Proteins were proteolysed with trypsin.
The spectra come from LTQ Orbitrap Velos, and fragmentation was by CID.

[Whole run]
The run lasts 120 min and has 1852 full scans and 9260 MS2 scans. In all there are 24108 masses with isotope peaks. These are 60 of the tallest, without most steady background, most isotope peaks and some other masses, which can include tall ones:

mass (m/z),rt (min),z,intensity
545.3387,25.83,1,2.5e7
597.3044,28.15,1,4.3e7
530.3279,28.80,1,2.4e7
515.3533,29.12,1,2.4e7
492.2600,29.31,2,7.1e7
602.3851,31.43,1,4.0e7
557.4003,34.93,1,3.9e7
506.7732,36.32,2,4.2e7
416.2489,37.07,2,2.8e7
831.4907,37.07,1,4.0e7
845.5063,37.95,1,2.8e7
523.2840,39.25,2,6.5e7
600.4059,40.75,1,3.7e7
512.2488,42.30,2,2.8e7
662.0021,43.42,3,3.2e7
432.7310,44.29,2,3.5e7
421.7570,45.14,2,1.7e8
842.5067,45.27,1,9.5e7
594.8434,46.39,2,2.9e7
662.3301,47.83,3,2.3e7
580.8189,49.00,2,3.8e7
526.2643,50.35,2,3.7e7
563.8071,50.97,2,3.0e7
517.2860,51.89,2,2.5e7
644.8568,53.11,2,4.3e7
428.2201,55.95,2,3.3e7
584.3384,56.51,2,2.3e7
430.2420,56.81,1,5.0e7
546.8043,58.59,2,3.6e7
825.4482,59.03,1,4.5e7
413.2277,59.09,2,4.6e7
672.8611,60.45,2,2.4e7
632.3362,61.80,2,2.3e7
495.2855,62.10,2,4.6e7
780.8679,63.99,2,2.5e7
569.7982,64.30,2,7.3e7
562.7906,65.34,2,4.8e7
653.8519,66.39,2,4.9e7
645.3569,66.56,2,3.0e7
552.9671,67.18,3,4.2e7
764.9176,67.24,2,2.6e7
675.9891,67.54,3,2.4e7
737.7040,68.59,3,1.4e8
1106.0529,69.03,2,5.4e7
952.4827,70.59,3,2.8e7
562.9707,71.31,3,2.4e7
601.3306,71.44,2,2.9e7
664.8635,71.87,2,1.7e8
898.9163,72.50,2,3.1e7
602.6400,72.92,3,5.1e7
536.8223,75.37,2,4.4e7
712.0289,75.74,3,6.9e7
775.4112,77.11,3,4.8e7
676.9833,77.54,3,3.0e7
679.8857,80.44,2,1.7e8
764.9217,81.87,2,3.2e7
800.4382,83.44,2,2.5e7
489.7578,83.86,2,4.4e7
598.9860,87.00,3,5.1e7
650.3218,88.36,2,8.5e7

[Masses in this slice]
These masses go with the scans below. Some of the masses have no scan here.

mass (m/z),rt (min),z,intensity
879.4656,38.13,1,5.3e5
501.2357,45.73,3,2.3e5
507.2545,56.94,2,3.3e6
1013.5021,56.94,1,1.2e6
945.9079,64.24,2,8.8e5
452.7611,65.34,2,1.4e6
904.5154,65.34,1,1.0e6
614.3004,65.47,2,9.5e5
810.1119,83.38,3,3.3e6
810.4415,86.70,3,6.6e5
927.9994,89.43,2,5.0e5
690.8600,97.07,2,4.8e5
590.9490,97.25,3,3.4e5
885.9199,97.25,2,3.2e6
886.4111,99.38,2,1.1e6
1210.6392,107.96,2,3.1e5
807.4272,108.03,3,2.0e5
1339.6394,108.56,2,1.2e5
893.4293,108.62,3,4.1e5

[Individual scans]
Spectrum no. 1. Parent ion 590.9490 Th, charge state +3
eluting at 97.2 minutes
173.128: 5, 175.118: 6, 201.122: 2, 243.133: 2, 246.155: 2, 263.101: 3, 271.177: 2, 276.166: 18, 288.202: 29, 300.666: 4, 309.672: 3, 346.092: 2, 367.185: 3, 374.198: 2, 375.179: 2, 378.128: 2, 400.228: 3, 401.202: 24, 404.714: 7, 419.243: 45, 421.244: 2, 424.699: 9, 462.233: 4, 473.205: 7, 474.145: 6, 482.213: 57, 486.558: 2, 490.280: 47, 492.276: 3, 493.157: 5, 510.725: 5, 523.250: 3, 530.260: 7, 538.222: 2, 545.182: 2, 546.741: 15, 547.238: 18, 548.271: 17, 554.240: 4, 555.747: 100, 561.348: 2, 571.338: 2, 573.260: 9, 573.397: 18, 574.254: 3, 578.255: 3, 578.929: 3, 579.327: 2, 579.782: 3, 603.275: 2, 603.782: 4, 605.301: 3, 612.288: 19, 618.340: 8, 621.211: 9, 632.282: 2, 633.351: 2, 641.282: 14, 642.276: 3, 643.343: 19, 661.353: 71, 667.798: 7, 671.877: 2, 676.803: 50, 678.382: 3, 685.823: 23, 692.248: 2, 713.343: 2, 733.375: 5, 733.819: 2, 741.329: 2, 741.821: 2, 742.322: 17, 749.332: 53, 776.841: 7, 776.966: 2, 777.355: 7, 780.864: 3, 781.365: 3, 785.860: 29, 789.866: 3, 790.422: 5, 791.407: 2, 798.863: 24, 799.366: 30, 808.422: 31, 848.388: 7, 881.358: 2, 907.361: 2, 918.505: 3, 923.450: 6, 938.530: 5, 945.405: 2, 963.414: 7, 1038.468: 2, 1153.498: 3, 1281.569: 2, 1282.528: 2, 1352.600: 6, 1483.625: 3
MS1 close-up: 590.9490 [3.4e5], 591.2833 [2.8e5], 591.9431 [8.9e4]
Hits:
1. SLAEFLFDDDQAMIR	99%
Fragment matches: 555.747 [y9^2]; 661.353 [b6]; 482.213 [y8^2]; 490.280 [y4]; 419.243 [y3]; 808.422 [b7]; 288.202 [y2]; 785.860 [y13^2]; 401.202 [b4]; 685.823 [y11^2]; 612.288 [y10^2]; 643.343 [b6-H2O]; 547.238 [y9-NH3^2]; 548.271 [b5]; 546.741 [y9-H2O^2]; 424.699 [y7^2]; 618.340 [y5]; 963.414 [y8]; 530.260 [b5-H2O]; 473.205 [y8-H2O^2]; 777.355 [y13-NH3^2]; 848.388 [y7]; 1352.600 [b12]; 175.118 [y1]; 474.145 [int. DDDQ]; 923.450 [b8]; 493.157 [int. FDDD]; 173.128 [a2]; 603.782 [y10-NH3^2]; 309.672 [y5^2]; 1483.625 [b13]; 263.101 [int. FD]; 367.185 [y6^2]; 1153.498 [b10]; 523.250 [int. FLFD]; 201.122 [b2]; 603.275 [y10-H2O^2]; 1281.569 [b11]; 378.128 [int. FDD]; 945.405 [y8-H2O]; 741.329 [y12-H2O^2]; 271.177 [y2-NH3]; 1038.468 [b9]; 741.821 [y12-NH3^2]

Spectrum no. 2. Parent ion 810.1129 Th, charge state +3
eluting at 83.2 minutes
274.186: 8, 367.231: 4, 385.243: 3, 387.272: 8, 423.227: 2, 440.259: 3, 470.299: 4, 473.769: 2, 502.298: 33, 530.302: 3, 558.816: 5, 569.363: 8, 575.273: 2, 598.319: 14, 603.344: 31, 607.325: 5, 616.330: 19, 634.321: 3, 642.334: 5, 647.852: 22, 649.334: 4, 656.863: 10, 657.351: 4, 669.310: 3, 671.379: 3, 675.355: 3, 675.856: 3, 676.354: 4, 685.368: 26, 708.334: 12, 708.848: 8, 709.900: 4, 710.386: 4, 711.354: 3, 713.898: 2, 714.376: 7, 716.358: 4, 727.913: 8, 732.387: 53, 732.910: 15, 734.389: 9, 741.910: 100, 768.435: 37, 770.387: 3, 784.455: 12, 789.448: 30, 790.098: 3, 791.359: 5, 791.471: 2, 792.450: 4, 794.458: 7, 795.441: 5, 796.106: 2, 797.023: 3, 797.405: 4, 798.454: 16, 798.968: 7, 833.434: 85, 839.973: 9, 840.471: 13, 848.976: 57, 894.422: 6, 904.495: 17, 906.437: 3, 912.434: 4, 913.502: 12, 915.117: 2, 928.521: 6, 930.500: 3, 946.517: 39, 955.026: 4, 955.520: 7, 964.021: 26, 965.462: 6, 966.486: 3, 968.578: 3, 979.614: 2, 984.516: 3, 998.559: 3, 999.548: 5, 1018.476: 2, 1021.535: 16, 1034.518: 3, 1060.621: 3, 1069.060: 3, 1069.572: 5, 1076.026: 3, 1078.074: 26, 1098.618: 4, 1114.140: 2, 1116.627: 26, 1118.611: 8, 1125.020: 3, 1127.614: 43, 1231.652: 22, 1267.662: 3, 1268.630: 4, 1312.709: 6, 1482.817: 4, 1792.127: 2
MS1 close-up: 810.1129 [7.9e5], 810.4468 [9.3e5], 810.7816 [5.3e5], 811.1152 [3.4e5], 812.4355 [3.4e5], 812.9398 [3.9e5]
Hits:
1. VGSLLVNQ(deam)GDKTVGIITETDIVR	50%
2. VGSLLVN(deam)QGDKTVGIITETDIVR	45%
Positional isomers that this scan does not fully resolve.
Fragment matches (top candidate): 741.910 [b15^2]; 833.434 [y7]; 848.976 [b17^2]; 732.387 [y6]; 1127.614 [b22^2]; 946.517 [y8]; 502.298 [y4]; 603.344 [y5]; 789.448 [b16-H2O^2]; 1078.074 [b21^2]; 964.021 [b19^2]; 1116.627 [y10]; 685.368 [b14^2]; 647.852 [b13-H2O^2]; 904.495 [b18-H2O^2]; 798.454 [b16^2]; 1021.535 [b20^2]; 732.910 [b15-H2O^2]; 598.319 [b12-H2O^2]; 840.471 [b17-NH3^2]; 913.502 [b18^2]; 656.863 [b13^2]; 839.973 [b17-H2O^2]; 1118.611 [b22-H2O^2]; 387.272 [y3]; 274.186 [y2]; 569.363 [b6]; 955.520 [b19-NH3^2]; 714.376 [y6-H2O]; 1312.709 [b13]; 607.325 [b12^2]; 1069.572 [b21-NH3^2]; 558.816 [y10^2]; 1098.618 [y10-H2O]; 955.026 [b19-H2O^2]; 1482.817 [b15]; 470.299 [b5]; 385.243 [int. GIIT]; 1069.060 [b21-H2O^2]; 966.486 [b10-H2O]; 530.302 [y9^2]; 473.769 [y8^2]

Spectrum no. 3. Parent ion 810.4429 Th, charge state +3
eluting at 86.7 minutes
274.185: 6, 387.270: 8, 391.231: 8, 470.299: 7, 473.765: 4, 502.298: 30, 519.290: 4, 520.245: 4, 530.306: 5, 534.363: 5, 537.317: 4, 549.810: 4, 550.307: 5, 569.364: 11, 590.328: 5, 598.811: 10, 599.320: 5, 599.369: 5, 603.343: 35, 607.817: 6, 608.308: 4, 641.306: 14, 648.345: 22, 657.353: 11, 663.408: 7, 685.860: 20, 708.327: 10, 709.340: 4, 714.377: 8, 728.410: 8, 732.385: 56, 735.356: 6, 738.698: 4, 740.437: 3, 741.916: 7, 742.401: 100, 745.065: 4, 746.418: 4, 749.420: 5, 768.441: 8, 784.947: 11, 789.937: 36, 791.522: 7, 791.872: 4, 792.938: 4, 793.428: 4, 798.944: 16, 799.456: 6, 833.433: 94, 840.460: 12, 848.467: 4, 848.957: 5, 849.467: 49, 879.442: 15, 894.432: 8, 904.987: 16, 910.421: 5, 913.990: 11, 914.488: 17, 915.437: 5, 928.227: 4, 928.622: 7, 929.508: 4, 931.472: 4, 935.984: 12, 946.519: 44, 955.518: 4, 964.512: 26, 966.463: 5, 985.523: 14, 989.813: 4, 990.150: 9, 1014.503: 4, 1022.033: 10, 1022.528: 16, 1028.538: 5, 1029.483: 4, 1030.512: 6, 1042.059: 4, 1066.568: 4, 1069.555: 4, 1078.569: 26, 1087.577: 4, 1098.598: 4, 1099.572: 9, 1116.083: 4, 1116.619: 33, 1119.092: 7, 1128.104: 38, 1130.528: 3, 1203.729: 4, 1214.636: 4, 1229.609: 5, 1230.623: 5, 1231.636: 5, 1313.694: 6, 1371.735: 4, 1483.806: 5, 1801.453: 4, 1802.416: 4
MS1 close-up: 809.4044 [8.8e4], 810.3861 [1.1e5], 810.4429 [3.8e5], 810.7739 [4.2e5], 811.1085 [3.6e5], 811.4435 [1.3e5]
Hits:
1. VGSLLVN(deam)Q(deam)GDKTVGIITETDIVR	95%
Fragment matches: 742.401 [b15^2]; 833.433 [y7]; 732.385 [y6]; 849.467 [b17^2]; 946.519 [y8]; 1128.104 [b22^2]; 789.937 [b16-H2O^2]; 603.343 [y5]; 1116.619 [y10]; 502.298 [y4]; 1078.569 [b21^2]; 964.512 [b19^2]; 648.345 [b13-H2O^2]; 685.860 [b14^2]; 914.488 [b18^2+i]; 904.987 [b18-H2O^2]; 1022.528 [b20^2+i]; 798.944 [b16^2]; 840.460 [b17-H2O^2]; 569.364 [b6]; 913.990 [b18^2]; 657.353 [b13^2]; 598.811 [b12-H2O^2]; 1022.033 [b20^2]; 387.270 [y3]; 714.377 [y6-H2O]; 470.299 [b5]; 1119.092 [b22-H2O^2]; 607.817 [b12^2]; 1313.694 [b13]; 274.185 [y2]; 1028.538 [y19-NH3^2]; 1483.806 [b15]; 550.307 [y10-NH3^2]; 530.306 [y9^2]; 955.518 [b19-H2O^2]; 473.765 [y8^2]; 1098.598 [y10-H2O]; 549.810 [y10-H2O^2]; 1214.636 [b12]; 1069.555 [b21-H2O^2]

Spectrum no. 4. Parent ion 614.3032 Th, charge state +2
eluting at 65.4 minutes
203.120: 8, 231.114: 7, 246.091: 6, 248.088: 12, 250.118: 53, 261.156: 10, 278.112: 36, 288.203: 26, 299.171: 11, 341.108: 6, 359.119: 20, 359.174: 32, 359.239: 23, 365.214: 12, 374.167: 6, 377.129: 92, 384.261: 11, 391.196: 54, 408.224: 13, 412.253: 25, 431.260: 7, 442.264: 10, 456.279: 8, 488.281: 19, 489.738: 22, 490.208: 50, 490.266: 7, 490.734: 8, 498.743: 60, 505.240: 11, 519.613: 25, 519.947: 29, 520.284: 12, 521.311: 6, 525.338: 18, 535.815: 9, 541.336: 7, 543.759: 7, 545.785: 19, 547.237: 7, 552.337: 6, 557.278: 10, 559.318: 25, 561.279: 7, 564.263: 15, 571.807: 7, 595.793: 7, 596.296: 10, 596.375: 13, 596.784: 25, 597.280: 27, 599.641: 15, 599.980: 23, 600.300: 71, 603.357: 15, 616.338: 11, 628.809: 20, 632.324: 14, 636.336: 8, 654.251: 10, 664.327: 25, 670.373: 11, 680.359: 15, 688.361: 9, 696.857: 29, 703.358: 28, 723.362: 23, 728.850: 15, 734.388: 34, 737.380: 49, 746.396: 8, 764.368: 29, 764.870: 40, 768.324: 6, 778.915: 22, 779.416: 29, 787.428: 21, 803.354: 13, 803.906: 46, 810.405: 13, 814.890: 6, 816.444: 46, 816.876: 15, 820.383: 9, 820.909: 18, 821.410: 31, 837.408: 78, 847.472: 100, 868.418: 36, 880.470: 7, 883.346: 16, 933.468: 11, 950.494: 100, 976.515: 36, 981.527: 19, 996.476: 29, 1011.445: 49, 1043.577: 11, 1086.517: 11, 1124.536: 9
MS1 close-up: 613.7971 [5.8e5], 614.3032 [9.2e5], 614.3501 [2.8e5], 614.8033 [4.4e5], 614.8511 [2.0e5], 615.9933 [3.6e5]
Hits:
1. NYLNSDLFNK	99%
Fragment matches: 950.494 [y8]; 837.408 [y7]; 391.196 [b3]; 250.118 [a2]; 278.112 [b2]; 723.362 [y6]; 803.354 [b7-NH3]; 408.224 [y3]; 505.240 [b4]; 933.468 [y8-NH3]; 557.278 [y9^2]; 261.156 [y2]; 820.383 [b7]; 636.336 [y5]; 374.167 [b3-NH3]; 521.311 [y4]

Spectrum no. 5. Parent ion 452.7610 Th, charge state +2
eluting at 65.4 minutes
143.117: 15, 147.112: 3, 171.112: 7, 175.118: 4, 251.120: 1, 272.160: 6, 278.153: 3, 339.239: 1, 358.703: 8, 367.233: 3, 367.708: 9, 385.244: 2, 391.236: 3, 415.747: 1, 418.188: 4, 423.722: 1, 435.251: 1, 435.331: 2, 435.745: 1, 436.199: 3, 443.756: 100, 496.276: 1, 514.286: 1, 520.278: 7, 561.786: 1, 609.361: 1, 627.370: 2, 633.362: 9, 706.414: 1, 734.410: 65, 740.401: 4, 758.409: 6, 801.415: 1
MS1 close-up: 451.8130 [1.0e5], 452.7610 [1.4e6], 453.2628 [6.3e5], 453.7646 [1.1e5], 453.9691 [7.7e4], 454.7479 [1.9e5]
Hits:
1. GITLEIMK	99%
Fragment matches: 443.756 [precursor-H2O^2]; 734.410 [y6]; 143.117 [a2]; 633.362 [y5]; 367.708 [y6^2]; 358.703 [y6-H2O^2]; 171.112 [b2]; 520.278 [y4]; 272.160 [b3]; 758.409 [b7]; 740.401 [b7-H2O]; 367.233 [b4-H2O]; 278.153 [y2]; 391.236 [y3]; 147.112 [y1]; 627.370 [b6]; 385.244 [b4]; 514.286 [b5]; 609.361 [b6-H2O]; 496.276 [b5-H2O]

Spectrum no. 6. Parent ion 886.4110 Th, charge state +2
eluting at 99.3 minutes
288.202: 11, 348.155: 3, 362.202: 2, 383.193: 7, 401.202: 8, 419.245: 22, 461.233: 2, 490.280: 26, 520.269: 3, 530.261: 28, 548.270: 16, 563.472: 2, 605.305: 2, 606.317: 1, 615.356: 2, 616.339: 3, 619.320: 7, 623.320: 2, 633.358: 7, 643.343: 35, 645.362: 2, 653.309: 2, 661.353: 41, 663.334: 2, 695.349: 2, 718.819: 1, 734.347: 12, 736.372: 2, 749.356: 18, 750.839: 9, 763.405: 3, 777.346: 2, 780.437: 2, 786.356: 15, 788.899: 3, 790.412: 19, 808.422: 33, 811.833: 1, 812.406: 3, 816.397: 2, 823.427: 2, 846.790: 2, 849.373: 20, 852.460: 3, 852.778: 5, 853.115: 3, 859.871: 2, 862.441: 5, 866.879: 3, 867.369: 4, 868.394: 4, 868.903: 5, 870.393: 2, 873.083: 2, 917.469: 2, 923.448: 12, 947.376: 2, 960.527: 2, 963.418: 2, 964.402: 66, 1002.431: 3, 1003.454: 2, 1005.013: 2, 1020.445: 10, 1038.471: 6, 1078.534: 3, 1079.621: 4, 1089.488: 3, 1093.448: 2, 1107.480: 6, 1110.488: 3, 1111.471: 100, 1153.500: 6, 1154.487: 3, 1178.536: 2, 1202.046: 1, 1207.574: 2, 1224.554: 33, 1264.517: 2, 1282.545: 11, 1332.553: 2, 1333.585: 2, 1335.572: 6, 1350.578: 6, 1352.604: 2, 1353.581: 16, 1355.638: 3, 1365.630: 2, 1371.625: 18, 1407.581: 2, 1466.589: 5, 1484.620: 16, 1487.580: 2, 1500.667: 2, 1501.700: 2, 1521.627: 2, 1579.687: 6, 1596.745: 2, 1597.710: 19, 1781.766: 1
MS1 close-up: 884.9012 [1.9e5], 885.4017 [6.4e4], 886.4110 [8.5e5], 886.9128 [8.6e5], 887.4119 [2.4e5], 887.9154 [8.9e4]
Relative to scan 1, this peptide measures about 0.98 Da heavier. The peaks in common include that scan's b6, b7, b8, b9, b10, y2, y3 and y4. Moved by the same mass: scan 1's b11 to 1282.545, b12 to 1353.581, b13 to 1484.620, y5 to 619.320, y7 to 849.373.
Hits:
1. SLAEFLFDDDQ(deam)AMIR	99%
Fragment matches: 1111.471 [y9]; 964.402 [y8]; 661.353 [b6]; 643.343 [b6-H2O]; 1224.554 [y10]; 808.422 [b7]; 530.261 [b5-H2O]; 490.280 [y4]; 419.245 [y3]; 849.373 [y7]; 1597.710 [b14]; 790.412 [b7-H2O]; 1371.625 [y11]; 1353.581 [b12]; 1484.620 [b13]; 548.270 [b5]; 786.356 [y13^2]; 734.347 [y6]; 923.448 [b8]; 288.202 [y2]; 1282.545 [b11]; 750.839 [y12^2]; 401.202 [b4]; 619.320 [y5]; 633.358 [a6]; 383.193 [b4-H2O]; 1335.572 [b12-H2O]; 1579.687 [b14-H2O]; 1038.471 [b9]; 1153.500 [b10]; 348.155 [int. AEF]; 1093.448 [y9-H2O]; 777.346 [y13-H2O^2]; 1500.667 [y12]; 947.376 [y8-NH3]

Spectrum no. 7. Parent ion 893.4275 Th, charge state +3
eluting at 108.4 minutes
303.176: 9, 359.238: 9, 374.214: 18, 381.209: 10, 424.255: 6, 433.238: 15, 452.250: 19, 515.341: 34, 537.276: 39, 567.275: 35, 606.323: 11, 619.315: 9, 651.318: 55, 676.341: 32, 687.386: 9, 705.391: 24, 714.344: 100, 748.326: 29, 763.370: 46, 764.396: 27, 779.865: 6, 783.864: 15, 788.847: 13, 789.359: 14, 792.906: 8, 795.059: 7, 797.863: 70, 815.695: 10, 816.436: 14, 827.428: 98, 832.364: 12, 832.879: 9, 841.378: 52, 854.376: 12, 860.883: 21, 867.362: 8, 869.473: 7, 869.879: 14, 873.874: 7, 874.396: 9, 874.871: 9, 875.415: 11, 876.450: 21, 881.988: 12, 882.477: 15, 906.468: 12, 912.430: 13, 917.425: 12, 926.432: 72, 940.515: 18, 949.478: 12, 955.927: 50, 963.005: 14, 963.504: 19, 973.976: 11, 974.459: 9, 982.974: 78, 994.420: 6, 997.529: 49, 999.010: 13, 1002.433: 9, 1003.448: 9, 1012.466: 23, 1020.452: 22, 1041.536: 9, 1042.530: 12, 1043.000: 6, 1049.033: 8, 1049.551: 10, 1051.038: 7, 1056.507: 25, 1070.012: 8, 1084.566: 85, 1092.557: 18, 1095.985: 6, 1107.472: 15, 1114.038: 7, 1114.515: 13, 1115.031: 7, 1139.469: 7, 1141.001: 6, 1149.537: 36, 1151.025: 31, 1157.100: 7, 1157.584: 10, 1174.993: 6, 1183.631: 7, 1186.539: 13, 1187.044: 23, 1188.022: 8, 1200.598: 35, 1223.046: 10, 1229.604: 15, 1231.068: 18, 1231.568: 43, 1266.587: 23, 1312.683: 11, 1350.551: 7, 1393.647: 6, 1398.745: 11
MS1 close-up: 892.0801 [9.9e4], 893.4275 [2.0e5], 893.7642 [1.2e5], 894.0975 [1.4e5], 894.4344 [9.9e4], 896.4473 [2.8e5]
Hits:
1. DYSESTAIDIDREVSGIIFDAYAK	99%
Fragment matches: 714.344 [y6]; 827.428 [y7]; 1084.566 [y10]; 982.974 [b18^2]; 926.432 [b17^2]; 797.863 [b14^2]; 841.378 [b15^2]; 997.529 [y9]; 1231.568 [b22^2+i]; 1149.537 [b21^2]; 1200.598 [y22^2]; 567.275 [y5]; 748.326 [b13^2]; 1056.507 [b19^2]; 1266.587 [b23^2]; 860.883 [b16-H2O^2]; 963.504 [y17^2+i]; 452.250 [y4]; 1231.068 [b22^2]; 940.515 [y8]; 1092.557 [y20^2]; 963.005 [y17^2]; 789.359 [b14-NH3^2]; 869.879 [b16^2]; 788.847 [b14-H2O^2]; 906.468 [y16^2]; 832.364 [b15-H2O^2]; 917.425 [b17-H2O^2]; 1312.683 [y12]; 973.976 [b18-H2O^2]; 381.209 [y3]; 974.459 [b18-NH3^2]; 867.362 [b8]; 1049.033 [y19^2]; 1183.631 [y11]

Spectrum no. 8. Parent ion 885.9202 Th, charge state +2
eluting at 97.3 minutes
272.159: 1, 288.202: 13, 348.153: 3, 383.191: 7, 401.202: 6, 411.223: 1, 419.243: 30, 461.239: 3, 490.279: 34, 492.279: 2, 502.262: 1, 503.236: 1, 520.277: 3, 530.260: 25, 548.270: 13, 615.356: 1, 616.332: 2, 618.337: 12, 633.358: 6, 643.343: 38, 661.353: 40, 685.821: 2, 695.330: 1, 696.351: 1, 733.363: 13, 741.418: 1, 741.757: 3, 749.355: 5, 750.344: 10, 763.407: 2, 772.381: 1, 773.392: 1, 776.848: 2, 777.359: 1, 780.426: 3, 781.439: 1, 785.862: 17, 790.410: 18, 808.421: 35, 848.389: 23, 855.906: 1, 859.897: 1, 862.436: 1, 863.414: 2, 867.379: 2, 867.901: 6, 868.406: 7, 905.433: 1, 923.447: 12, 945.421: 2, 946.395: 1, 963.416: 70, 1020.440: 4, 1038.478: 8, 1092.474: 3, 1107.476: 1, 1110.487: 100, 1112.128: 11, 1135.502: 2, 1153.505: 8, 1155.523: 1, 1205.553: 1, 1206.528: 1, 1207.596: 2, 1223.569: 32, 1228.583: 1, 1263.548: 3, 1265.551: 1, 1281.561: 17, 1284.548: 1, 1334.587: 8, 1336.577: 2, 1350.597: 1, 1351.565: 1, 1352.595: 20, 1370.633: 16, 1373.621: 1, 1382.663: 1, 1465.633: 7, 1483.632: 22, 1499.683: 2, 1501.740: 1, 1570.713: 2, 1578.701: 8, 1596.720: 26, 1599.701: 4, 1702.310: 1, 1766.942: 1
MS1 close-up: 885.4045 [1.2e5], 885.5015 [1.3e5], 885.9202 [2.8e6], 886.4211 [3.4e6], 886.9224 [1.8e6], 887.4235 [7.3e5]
Same neutral mass as scan 1, in a different charge state and at about the same time. The peaks in common include that scan's y2, y3, y4, y5, y7, y8, y11^2 and y13^2.
Hits:
1. SLAEFLFDDDQAMIR	99%
Fragment matches: 1110.487 [y9]; 963.416 [y8]; 661.353 [b6]; 643.343 [b6-H2O]; 808.421 [b7]; 490.279 [y4]; 1223.569 [y10]; 419.243 [y3]; 1596.720 [b14]; 530.260 [b5-H2O]; 848.389 [y7]; 1483.632 [b13]; 1352.595 [b12]; 790.410 [b7-H2O]; 1281.561 [b11]; 785.862 [y13^2]; 1370.633 [y11]; 548.270 [b5]; 288.202 [y2]; 733.363 [y6]; 618.337 [y5]; 923.447 [b8]; 750.344 [y12^2]; 1578.701 [b14-H2O]; 1153.505 [b10]; 1038.478 [b9]; 1334.587 [b12-H2O]; 383.191 [b4-H2O]; 1465.633 [b13-H2O]; 401.202 [b4]; 633.358 [a6]; 780.426 [a7]; 1263.548 [b11-H2O]; 461.239 [int. LAEF]; 520.277 [a5]; 1092.474 [y9-H2O]; 348.153 [int. AEF]; 1499.683 [y12]; 1570.713 [y13]; 685.821 [y11^2]; 946.395 [y8-NH3]; 272.159 [b3]; 905.433 [b8-H2O]; 1205.553 [y10-H2O]

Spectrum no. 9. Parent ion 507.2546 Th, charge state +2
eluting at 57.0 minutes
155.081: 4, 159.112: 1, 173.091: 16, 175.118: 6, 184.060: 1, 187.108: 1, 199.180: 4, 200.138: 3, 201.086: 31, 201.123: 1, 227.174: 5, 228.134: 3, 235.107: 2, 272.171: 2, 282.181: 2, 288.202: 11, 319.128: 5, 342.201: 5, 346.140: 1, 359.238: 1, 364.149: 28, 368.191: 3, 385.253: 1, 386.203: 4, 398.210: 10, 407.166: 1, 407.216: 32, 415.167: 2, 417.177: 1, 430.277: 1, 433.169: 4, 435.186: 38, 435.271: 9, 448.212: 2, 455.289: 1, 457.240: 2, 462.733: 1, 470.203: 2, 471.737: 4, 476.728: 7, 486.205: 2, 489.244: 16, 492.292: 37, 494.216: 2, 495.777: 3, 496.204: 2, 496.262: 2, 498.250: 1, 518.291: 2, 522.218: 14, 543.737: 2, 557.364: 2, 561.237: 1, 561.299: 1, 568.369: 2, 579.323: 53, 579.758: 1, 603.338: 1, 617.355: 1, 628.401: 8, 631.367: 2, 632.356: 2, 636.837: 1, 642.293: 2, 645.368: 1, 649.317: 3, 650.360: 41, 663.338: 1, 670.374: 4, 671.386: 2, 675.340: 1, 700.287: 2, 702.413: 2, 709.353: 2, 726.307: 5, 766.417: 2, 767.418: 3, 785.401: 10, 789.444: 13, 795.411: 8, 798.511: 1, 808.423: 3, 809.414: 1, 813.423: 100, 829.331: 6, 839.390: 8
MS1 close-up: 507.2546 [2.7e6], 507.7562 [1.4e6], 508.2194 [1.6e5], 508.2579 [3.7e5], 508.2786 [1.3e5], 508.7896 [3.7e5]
Hits:
1. AEYASGFLR	99%
Fragment matches: 813.423 [y7]; 579.323 [y5]; 650.360 [y6]; 435.186 [b4]; 492.292 [y4]; 407.216 [y7^2]; 201.086 [b2]; 364.149 [b3]; 173.091 [a2]; 522.218 [b5]; 288.202 [y2]; 398.210 [y7-H2O^2]; 435.271 [y3]; 795.411 [y7-H2O]; 839.390 [b8]; 175.118 [y1]; 726.307 [b7]; 471.737 [y8^2]; 235.107 [int. YA]; 417.177 [b4-H2O]; 498.250 [precursor-H2O^2]; 462.733 [y8-H2O^2]; 346.140 [b3-H2O]

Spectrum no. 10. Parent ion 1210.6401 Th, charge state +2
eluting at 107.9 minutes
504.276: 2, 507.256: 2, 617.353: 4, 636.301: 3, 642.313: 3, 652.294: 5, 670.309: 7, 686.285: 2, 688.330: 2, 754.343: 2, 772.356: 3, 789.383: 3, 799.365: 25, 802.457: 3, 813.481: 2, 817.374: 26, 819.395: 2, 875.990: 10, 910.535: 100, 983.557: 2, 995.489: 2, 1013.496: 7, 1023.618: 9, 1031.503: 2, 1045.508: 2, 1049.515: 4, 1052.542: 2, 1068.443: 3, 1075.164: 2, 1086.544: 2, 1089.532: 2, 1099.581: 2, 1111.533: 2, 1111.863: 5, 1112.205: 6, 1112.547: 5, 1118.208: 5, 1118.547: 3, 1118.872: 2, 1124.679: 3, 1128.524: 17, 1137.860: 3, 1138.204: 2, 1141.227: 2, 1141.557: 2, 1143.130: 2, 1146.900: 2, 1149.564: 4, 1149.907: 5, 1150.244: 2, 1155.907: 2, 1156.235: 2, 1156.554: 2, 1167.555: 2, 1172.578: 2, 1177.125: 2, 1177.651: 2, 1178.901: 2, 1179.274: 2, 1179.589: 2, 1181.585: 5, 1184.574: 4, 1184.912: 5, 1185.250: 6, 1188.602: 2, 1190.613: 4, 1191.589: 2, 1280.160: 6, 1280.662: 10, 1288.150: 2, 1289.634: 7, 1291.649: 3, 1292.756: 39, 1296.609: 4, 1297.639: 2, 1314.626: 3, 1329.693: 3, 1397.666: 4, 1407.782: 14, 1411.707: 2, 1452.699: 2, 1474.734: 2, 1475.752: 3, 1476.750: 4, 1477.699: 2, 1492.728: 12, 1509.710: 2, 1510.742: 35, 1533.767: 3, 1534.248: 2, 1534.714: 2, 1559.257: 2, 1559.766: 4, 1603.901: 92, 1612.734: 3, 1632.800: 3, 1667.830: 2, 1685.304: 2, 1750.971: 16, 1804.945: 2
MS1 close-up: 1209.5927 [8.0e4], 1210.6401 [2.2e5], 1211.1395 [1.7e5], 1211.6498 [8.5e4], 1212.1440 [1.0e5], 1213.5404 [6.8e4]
Hits:
1. YYETLFPVDPATLPPVLSEIR	99%
Fragment matches: 910.535 [y8]; 1603.901 [y15]; 1292.756 [y12]; 1510.742 [b13]; 817.374 [b6]; 799.365 [b6-H2O]; 1128.524 [b9]; 1750.971 [y16]; 1407.782 [y13]; 1492.728 [b13-H2O]; 875.990 [y16^2]; 1023.618 [y9]; 1013.496 [b8]; 670.309 [b5]; 652.294 [b5-H2O]; 1296.609 [b11]; 1397.666 [b12]; 802.457 [y15^2]; 789.383 [a6]; 642.313 [a5]; 995.489 [b8-H2O]; 813.481 [y7]; 504.276 [y4]

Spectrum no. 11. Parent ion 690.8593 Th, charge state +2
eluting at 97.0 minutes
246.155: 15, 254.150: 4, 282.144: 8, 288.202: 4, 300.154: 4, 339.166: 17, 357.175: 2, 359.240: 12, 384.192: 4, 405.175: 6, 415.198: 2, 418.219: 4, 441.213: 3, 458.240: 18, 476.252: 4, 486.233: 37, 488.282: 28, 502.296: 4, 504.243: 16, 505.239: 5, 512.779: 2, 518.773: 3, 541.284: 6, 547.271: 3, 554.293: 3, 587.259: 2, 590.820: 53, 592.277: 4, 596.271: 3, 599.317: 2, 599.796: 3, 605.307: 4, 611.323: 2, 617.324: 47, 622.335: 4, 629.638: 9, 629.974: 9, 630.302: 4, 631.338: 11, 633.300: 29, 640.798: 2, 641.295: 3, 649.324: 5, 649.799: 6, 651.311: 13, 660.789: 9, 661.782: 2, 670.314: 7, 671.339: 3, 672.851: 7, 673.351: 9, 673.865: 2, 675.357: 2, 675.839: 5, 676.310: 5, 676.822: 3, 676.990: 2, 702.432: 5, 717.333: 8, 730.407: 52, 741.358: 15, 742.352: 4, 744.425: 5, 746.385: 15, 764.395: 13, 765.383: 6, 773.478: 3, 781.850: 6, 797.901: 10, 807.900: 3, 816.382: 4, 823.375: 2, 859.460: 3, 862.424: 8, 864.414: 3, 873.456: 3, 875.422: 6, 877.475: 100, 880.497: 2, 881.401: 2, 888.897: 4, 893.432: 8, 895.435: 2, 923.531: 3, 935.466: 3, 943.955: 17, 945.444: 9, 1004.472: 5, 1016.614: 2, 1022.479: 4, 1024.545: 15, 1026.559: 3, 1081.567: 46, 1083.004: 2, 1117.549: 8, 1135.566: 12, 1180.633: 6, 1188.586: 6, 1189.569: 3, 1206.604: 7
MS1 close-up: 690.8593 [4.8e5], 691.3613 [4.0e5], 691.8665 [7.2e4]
Hits:
1. EAVGFFLEELAR	99%
Fragment matches: 877.475 [y7]; 590.820 [y10^2]; 730.407 [y6]; 617.324 [y5]; 1081.567 [y9]; 486.233 [b5-H2O]; 633.300 [b6-H2O]; 488.282 [y4]; 339.166 [b4-H2O]; 504.243 [b5]; 746.385 [b7-H2O]; 246.155 [y2]; 1024.545 [y8]; 764.395 [b7]; 651.311 [b6]; 359.240 [y3]; 1135.566 [b10]; 282.144 [b3-H2O]; 1117.549 [b10-H2O]; 893.432 [b8]; 1206.604 [b11]; 1180.633 [y10]; 1188.586 [b11-H2O]; 875.422 [b8-H2O]; 541.284 [y9^2]; 1004.472 [b9-H2O]; 300.154 [b3]; 476.252 [a5]; 1022.479 [b9]; 859.460 [y7-H2O]; 357.175 [b4]; 512.779 [y8^2]; 599.317 [y5-H2O]

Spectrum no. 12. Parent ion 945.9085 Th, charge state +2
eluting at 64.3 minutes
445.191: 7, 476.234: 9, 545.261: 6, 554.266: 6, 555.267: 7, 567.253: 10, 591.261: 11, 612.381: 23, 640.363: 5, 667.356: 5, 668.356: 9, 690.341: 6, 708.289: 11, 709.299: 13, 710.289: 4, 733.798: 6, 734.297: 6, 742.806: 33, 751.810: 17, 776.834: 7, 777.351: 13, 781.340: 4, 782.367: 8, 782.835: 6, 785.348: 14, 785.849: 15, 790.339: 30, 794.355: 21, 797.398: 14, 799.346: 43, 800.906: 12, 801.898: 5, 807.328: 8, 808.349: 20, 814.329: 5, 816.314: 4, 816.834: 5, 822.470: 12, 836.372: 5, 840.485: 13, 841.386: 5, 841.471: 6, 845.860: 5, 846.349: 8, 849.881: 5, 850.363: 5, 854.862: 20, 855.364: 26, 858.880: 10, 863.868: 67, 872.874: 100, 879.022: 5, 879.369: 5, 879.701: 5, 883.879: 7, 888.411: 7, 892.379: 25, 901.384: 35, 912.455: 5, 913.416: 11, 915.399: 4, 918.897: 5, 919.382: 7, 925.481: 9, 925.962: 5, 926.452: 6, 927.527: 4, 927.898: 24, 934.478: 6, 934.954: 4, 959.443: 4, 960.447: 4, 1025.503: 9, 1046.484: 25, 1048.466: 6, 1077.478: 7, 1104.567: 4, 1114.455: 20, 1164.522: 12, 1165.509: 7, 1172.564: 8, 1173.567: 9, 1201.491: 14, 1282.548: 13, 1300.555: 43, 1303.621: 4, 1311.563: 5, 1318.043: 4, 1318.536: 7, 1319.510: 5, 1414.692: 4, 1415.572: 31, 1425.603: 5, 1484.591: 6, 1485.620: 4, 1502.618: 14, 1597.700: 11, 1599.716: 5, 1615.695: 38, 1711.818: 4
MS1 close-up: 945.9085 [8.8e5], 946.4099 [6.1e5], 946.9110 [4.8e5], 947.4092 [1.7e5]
Hits:
1. YGTGSNFSHYSVDSIEGA	99%
Fragment matches: 872.874 [b16^2]; 863.868 [b16-H2O^2]; 799.346 [b15-H2O^2]; 1300.555 [b12]; 1615.695 [b15]; 901.384 [b17^2]; 742.806 [b14-H2O^2]; 1415.572 [b13]; 855.364 [y17-H2O^2]; 892.379 [b17-H2O^2]; 808.349 [b15^2]; 1114.455 [b10]; 751.810 [b14^2]; 785.849 [y15^2+i]; 1502.618 [b14]; 785.348 [y15^2]; 1201.491 [b11]; 1282.548 [b12-H2O]; 777.351 [y8]; 709.299 [b7-H2O]; 1164.522 [y11]; 591.261 [y6]; 1597.700 [b15-H2O]; 708.289 [b13^2]; 476.234 [y5]; 445.191 [int. DSIE]; 1077.478 [y10]; 776.834 [y15-NH3^2]; 1484.591 [b14-H2O]; 690.341 [y7]; 814.329 [b8]; 1425.603 [y13]; 1311.563 [y12]; 710.289 [b7-NH3]

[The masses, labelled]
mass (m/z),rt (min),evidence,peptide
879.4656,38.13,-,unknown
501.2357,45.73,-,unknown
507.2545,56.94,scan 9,AEYASGFLR
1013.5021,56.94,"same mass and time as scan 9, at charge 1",AEYASGFLR
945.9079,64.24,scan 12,YGTGSNFSHYSVDSIEGA
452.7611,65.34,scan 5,GITLEIMK
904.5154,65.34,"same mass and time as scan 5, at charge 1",GITLEIMK
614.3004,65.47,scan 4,NYLNSDLFNK
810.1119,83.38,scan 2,VGSLLVNQ(deam)GDKTVGIITETDIVR (site uncertain)
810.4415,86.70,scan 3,VGSLLVN(deam)Q(deam)GDKTVGIITETDIVR
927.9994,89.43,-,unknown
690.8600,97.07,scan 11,EAVGFFLEELAR
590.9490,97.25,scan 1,SLAEFLFDDDQAMIR
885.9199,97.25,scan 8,SLAEFLFDDDQAMIR
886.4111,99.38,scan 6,SLAEFLFDDDQ(deam)AMIR
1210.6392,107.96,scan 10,YYETLFPVDPATLPPVLSEIR
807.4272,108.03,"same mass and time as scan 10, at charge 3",YYETLFPVDPATLPPVLSEIR
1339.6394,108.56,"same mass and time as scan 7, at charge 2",DYSESTAIDIDREVSGIIFDAYAK
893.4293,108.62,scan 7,DYSESTAIDIDREVSGIIFDAYAK